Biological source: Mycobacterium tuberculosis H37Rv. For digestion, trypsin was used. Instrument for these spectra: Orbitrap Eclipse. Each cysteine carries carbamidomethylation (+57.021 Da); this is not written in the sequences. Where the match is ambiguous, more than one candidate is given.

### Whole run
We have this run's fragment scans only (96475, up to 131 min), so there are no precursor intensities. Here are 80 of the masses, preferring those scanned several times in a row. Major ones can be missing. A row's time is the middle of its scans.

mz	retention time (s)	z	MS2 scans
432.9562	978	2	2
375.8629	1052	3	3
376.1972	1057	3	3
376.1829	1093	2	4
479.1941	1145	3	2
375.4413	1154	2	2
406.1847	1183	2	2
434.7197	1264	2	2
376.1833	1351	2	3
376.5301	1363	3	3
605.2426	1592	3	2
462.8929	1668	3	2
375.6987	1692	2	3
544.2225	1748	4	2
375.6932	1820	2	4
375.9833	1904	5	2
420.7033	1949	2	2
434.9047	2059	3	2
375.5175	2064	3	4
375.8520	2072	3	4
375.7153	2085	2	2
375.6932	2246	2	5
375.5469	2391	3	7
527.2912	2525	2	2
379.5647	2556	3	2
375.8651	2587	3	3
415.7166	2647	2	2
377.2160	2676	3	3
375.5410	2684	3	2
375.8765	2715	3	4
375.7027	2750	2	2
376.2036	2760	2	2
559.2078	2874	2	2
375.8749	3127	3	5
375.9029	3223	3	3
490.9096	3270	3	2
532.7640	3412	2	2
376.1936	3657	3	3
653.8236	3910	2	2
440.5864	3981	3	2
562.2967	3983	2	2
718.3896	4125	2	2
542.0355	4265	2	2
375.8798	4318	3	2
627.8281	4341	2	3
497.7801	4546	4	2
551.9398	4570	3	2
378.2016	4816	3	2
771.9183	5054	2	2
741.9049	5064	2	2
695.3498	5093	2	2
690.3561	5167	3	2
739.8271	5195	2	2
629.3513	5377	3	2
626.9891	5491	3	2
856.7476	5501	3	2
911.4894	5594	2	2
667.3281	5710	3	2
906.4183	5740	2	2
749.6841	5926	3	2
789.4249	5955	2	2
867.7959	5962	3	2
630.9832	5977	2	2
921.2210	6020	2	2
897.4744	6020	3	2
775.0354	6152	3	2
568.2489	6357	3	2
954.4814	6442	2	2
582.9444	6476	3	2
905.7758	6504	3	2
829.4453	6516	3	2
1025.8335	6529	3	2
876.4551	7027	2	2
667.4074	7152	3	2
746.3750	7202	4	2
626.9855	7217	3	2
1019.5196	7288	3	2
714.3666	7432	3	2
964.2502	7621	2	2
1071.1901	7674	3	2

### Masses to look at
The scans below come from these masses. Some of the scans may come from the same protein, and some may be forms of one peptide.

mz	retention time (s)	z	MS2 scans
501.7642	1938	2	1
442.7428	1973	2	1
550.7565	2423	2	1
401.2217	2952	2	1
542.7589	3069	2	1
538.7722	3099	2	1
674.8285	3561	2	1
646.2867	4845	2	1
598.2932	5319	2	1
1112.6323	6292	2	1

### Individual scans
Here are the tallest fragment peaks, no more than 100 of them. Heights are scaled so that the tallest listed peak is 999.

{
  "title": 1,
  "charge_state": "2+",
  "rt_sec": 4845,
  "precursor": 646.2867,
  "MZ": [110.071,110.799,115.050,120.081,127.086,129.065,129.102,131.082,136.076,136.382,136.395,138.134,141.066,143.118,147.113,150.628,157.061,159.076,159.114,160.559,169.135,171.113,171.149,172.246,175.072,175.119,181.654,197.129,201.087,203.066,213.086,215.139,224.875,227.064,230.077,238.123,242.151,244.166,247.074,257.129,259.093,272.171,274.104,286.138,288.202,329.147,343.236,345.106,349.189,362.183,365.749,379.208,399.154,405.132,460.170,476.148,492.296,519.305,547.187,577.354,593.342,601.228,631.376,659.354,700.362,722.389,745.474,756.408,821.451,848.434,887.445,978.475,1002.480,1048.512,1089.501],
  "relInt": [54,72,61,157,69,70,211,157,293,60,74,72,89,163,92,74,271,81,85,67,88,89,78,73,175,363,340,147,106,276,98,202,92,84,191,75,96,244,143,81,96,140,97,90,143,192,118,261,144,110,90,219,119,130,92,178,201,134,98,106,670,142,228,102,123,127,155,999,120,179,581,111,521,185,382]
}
Best match: SDSDMYTLGFR
Match probability: 99%
Source protein: FAD-containing monooxygenase EthA (ethA, P9WNF9)
Peak labels: immonium F 120.081 | immonium Y 136.076 | int LG-CO 143.118 | int LG 171.113 | a2+ 175.072 | y1+ 175.119 | int TL-H2O 197.129 | b2+ 203.066 | int TL 215.139 | int DM 247.074 | y3-NH3+ 362.183 | y3+ 379.208 | b4+ 405.132 | y4+ 492.296 | y5+ 593.342 | y6+ 756.408 | y7+ 887.445 | y8+ 1002.480 | y9+ 1089.501

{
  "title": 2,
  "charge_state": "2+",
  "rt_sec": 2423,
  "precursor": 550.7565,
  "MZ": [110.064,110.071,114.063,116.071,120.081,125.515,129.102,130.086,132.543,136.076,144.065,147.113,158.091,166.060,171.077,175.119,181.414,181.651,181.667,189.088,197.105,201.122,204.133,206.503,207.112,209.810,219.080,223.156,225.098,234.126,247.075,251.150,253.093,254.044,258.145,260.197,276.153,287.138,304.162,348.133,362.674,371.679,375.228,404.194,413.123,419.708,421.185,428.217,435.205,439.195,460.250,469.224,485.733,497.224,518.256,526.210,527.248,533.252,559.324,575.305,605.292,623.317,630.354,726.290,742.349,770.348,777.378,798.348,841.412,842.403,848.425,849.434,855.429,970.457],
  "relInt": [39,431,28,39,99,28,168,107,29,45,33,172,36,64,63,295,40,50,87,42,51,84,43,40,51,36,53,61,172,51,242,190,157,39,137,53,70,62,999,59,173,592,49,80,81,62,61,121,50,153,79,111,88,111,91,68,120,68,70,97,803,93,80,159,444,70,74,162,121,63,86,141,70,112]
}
Best match: STAAM(+15.99)YGIDR
Match probability: 90%
Source protein: FAD-containing monooxygenase EthA (ethA, P9WNF9)
Peak labels: immonium Y 136.076 | y1-NH3+ 158.091 | b2-H2O+ 171.077 | y1+ 175.119 | b2+ 189.088 | y4+ 460.250 | y5+ 623.317 | y6+ 770.348 | y8-CH4SO+ 848.425
Probably mixed in: MDIHSVDER, charge 2, m/z 551.26; its peaks: b2+ 247.075 | y2+ 304.162 | y4+ 518.256 | y5+ 605.292 | y6+ 742.349 | b7+ 798.348 | y7+ 855.429 | y8+ 970.457

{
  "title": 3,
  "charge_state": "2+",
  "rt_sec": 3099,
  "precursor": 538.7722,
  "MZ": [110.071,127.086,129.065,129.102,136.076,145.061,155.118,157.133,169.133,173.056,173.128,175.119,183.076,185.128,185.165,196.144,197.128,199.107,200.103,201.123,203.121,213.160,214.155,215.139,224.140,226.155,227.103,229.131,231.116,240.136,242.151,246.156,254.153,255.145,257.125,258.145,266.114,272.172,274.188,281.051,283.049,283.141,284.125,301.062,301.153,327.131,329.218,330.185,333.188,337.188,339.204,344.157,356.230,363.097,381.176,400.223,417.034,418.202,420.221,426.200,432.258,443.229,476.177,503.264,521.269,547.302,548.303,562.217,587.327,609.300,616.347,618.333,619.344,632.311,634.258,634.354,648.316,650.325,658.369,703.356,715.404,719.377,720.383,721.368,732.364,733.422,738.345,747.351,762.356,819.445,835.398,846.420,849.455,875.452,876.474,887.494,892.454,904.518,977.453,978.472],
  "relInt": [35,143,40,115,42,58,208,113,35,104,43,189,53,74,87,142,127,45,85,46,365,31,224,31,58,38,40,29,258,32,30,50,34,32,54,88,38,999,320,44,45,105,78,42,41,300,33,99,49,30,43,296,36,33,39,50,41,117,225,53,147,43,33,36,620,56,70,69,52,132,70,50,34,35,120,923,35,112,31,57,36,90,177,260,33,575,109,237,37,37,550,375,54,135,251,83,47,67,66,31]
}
Best match: QLPEGYDVR
Match probability: 90%
Source protein: FAD-containing monooxygenase EthA (ethA, P9WNF9)
Peak labels: immonium Y 136.076 | y1+ 175.119 | a2+ 214.155 | b2-H2O+ 224.140 | b2+ 242.151 | y2+ 274.188 | b3+ 339.204 | y7++ 418.202 | y5+ 609.300 | y6+ 738.345 | y7+ 835.398
Probably mixed in: VMVICSDPR, charge 2, m/z 538.77; its peaks: b2+ 231.116 | y2+ 272.172 | b3+ 330.185 | y5+ 634.258 | y6+ 747.351 | y7+ 846.420 | y8+ 977.453

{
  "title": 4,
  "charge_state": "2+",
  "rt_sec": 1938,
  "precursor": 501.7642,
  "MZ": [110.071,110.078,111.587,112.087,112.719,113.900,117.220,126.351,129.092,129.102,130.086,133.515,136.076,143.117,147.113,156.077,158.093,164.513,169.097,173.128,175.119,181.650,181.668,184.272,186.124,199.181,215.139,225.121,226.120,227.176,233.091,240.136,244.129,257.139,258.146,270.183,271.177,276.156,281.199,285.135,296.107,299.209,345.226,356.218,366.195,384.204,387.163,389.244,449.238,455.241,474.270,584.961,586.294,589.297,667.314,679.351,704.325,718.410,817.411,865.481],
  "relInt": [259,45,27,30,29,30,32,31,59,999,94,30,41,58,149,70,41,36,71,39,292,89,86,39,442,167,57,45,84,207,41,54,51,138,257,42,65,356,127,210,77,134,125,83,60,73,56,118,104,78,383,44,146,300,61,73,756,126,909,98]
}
Best match: GKIDDEGLR
Match probability: 99%
Source protein: FAD-containing monooxygenase EthA (ethA, P9WNF9)
Peak labels: immonium R-NH3 112.087 | y1-NH3+ 158.093 | b2-NH3+ 169.097 | y1+ 175.119 | b2+ 186.124 | y2-NH3+ 271.177 | b3-H2O+ 281.199 | b3+ 299.209 | y3+ 345.226 | y4+ 474.270 | y5+ 589.297 | y6+ 704.325 | y7+ 817.411
Probably mixed in: HFVAVSTNK, charge 2, m/z 501.77; its peaks: y1+ 147.113 | b2+ 285.135 | b3+ 384.204 | y4+ 449.238 | b4+ 455.241 | y7+ 718.410 | y8+ 865.481

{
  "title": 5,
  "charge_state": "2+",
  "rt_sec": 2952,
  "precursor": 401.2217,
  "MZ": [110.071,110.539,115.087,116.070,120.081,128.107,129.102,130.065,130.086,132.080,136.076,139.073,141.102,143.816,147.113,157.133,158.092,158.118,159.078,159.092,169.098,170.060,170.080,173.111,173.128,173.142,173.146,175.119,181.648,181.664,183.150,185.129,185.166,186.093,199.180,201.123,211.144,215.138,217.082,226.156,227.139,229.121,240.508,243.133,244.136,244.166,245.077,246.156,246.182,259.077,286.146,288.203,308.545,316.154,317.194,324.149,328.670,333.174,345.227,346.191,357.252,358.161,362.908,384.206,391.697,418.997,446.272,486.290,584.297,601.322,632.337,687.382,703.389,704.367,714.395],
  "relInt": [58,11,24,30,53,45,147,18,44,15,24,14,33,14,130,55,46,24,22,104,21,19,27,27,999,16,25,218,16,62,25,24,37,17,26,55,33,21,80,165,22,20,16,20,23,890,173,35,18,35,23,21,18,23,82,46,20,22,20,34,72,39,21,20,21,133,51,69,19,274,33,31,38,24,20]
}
Best match: SLDELPK
Match probability: 99%
Source protein: FAD-containing monooxygenase EthA (ethA, P9WNF9)
Peak labels: y1-H2O+ 129.102 | y1-NH3+ 130.086 | y1+ 147.113 | a2+ 173.128 | int LP-CO 183.150 | b2+ 201.123 | int LP 211.144 | int EL-CO 215.138 | int DE-CO 217.082 | y2-H2O+ 226.156 | y2-NH3+ 227.139 | int EL 243.133 | y2+ 244.166 | int DE 245.077 | b3+ 316.154 | y3+ 357.252 | int LDE 358.161 | y4+ 486.290 | y5-NH3+ 584.297 | y5+ 601.322 | y6+ 714.395

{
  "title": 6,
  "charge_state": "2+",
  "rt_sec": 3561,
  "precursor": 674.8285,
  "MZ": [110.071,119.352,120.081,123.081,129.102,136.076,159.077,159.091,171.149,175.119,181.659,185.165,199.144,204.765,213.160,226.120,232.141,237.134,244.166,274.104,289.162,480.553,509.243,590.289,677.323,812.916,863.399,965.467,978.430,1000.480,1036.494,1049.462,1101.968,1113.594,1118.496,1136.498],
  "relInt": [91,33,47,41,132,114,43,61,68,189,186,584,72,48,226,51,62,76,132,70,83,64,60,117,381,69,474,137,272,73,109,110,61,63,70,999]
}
Best match: VISADWSTAENR
Match probability: 99%
Source protein: FAD-containing monooxygenase EthA (ethA, P9WNF9)
Peak labels: int SA 159.077 | immonium W 159.091 | y1+ 175.119 | a2+ 185.165 | b2+ 213.160 | int SAD 274.104 | y2+ 289.162 | y5+ 590.289 | y6+ 677.323 | y7+ 863.399 | y8+ 978.430 | y9+ 1049.462 | y10-H2O+ 1118.496 | y10+ 1136.498

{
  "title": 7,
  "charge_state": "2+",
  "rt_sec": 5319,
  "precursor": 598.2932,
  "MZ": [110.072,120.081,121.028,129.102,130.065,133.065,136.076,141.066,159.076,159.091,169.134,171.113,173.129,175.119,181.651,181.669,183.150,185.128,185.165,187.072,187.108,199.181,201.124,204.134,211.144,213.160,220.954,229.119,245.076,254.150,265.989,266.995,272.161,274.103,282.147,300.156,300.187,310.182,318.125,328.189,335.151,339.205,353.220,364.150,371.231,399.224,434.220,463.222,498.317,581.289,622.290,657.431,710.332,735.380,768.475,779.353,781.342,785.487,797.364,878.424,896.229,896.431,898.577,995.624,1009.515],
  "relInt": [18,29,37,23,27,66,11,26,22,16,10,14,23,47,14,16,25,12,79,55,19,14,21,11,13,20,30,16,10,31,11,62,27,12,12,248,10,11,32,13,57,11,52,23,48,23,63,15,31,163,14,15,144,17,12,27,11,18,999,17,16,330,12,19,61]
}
Best match: ADLVSEFVCR
Match probability: 99%
Source protein: FAD-containing monooxygenase EthA (ethA, P9WNF9)
Peak labels: immonium F 120.081 | a2+ 159.076 | y1+ 175.119 | int LV-CO 185.165 | b2+ 187.072 | int VS 187.108 | int LV 213.160 | int DL 229.119 | a3+ 272.161 | b3-H2O+ 282.147 | b3+ 300.156 | y2-NH3+ 318.125 | int DLV 328.189 | y2+ 335.151 | int SEF 364.150 | a4+ 371.231 | b4+ 399.224 | y3+ 434.220 | int VSEF 463.222 | y4+ 581.289 | y5+ 710.332 | y6-H2O+ 779.353 | y6+ 797.364 | y7-H2O+ 878.424 | y7+ 896.431 | y8+ 1009.515
Probably mixed in: SIPLQGAVLIGK, charge 2, m/z 598.37; its peaks: b2+ 201.124 | y2+ 204.134 | y7+ 657.431 | y8+ 785.487 | y9+ 898.577 | y10+ 995.624

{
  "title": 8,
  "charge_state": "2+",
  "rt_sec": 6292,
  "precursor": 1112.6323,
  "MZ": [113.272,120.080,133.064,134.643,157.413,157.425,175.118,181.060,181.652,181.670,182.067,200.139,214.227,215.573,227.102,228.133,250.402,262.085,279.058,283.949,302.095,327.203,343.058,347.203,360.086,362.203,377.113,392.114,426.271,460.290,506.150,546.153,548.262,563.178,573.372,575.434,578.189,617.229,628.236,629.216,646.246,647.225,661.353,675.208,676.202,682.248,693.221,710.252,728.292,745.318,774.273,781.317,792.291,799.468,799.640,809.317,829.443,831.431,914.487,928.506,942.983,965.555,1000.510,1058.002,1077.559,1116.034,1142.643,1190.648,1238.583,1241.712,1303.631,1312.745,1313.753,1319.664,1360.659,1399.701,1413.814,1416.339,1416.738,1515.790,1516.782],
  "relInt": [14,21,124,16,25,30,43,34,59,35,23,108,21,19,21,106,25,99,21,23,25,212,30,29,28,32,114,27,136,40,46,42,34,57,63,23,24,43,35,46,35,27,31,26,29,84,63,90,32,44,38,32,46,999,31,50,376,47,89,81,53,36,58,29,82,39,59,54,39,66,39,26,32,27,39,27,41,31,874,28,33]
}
Best match: NIVVIGSGATAVTLVPALADSGAK
Match probability: 99%
Source protein: FAD-containing monooxygenase EthA (ethA, P9WNF9)
Peak labels: a2+ 200.139 | b2+ 228.133 | b3+ 327.203 | y4+ 362.203 | b4+ 426.271 | y6+ 548.262 | y7+ 661.353 | y9+ 829.443 | y10+ 928.506 | b11-H2O+ 965.555 | y12+ 1142.643 | y13+ 1241.712 | y14+ 1312.745 | y14+ isotope 1313.753 | y15+ 1413.814
Probably mixed in: NM(+15.99)DEGFVPELYDPEILTAR, charge 2, m/z 1113.03; its peaks: y1+ 175.118 | b2+ 262.085 | y3+ 347.203 | b3+ 377.113 | y4+ 460.290 | b5+ 563.178 | y5+ 573.372 | y7+ 799.468 | b7+ 809.317 | y9+ 1077.559 | y10+ 1190.648 | y12+ 1416.738

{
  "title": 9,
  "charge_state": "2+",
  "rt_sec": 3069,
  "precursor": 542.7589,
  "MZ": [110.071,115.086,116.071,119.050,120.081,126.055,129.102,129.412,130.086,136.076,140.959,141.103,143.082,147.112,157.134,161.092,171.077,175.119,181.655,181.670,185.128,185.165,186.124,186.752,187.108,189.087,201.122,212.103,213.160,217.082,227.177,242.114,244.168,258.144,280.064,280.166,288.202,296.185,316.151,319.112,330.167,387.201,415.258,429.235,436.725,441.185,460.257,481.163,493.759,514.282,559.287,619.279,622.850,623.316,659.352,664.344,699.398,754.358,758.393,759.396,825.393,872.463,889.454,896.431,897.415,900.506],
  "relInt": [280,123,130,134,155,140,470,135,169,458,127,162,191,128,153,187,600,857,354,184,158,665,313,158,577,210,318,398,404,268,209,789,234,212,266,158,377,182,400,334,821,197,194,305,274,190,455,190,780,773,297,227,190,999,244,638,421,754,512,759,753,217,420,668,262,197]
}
Compared with scan 2, the neutral mass is about 16.00 Da lighter. The peaks in common include scan 2's b2+, y1+ and y5+. Shifted by that mass: scan 2's y6+ to 754.358.
Best match: STAAMYGIDR
Match probability: 99%
Source protein: FAD-containing monooxygenase EthA (ethA, P9WNF9)
Peak labels: immonium Y 136.076 | a2+ 161.092 | b2-H2O+ 171.077 | y1+ 175.119 | b2+ 189.087 | b3-H2O+ 242.114 | y5+ 623.316 | y6+ 754.358 | y7+ 825.393 | y8+ 896.431

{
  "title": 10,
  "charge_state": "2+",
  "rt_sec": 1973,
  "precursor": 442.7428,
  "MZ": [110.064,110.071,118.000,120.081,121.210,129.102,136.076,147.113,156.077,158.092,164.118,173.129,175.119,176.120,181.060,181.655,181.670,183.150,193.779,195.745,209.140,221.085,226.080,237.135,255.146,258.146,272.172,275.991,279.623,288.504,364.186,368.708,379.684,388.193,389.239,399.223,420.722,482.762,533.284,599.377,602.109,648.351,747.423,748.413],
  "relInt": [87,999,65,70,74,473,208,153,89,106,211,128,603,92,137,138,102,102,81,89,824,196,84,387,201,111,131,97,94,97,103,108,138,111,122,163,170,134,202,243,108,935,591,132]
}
Best match: unidentified

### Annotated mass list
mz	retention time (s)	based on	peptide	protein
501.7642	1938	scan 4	GKIDDEGLR	ethA
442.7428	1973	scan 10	not assigned	-
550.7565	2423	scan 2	STAAM(+15.99)YGIDR	ethA
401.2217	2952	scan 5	SLDELPK	ethA
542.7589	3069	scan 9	STAAMYGIDR	ethA
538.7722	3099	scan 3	QLPEGYDVR	ethA
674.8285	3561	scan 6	VISADWSTAENR	ethA
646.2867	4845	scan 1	SDSDMYTLGFR	ethA
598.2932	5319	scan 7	ADLVSEFVCR	ethA
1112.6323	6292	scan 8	NIVVIGSGATAVTLVPALADSGAK	ethA

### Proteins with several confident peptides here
- Scans 1, 2, 3, 4, 5, 6, 7, 8 and 9: 8 peptides of FAD-containing monooxygenase EthA (ethA, P9WNF9). These scans cover residues 55-65, 87-96, 104-115, 177-200, 271-279, 395-404, 442-448 and 471-479 of its 489 residues.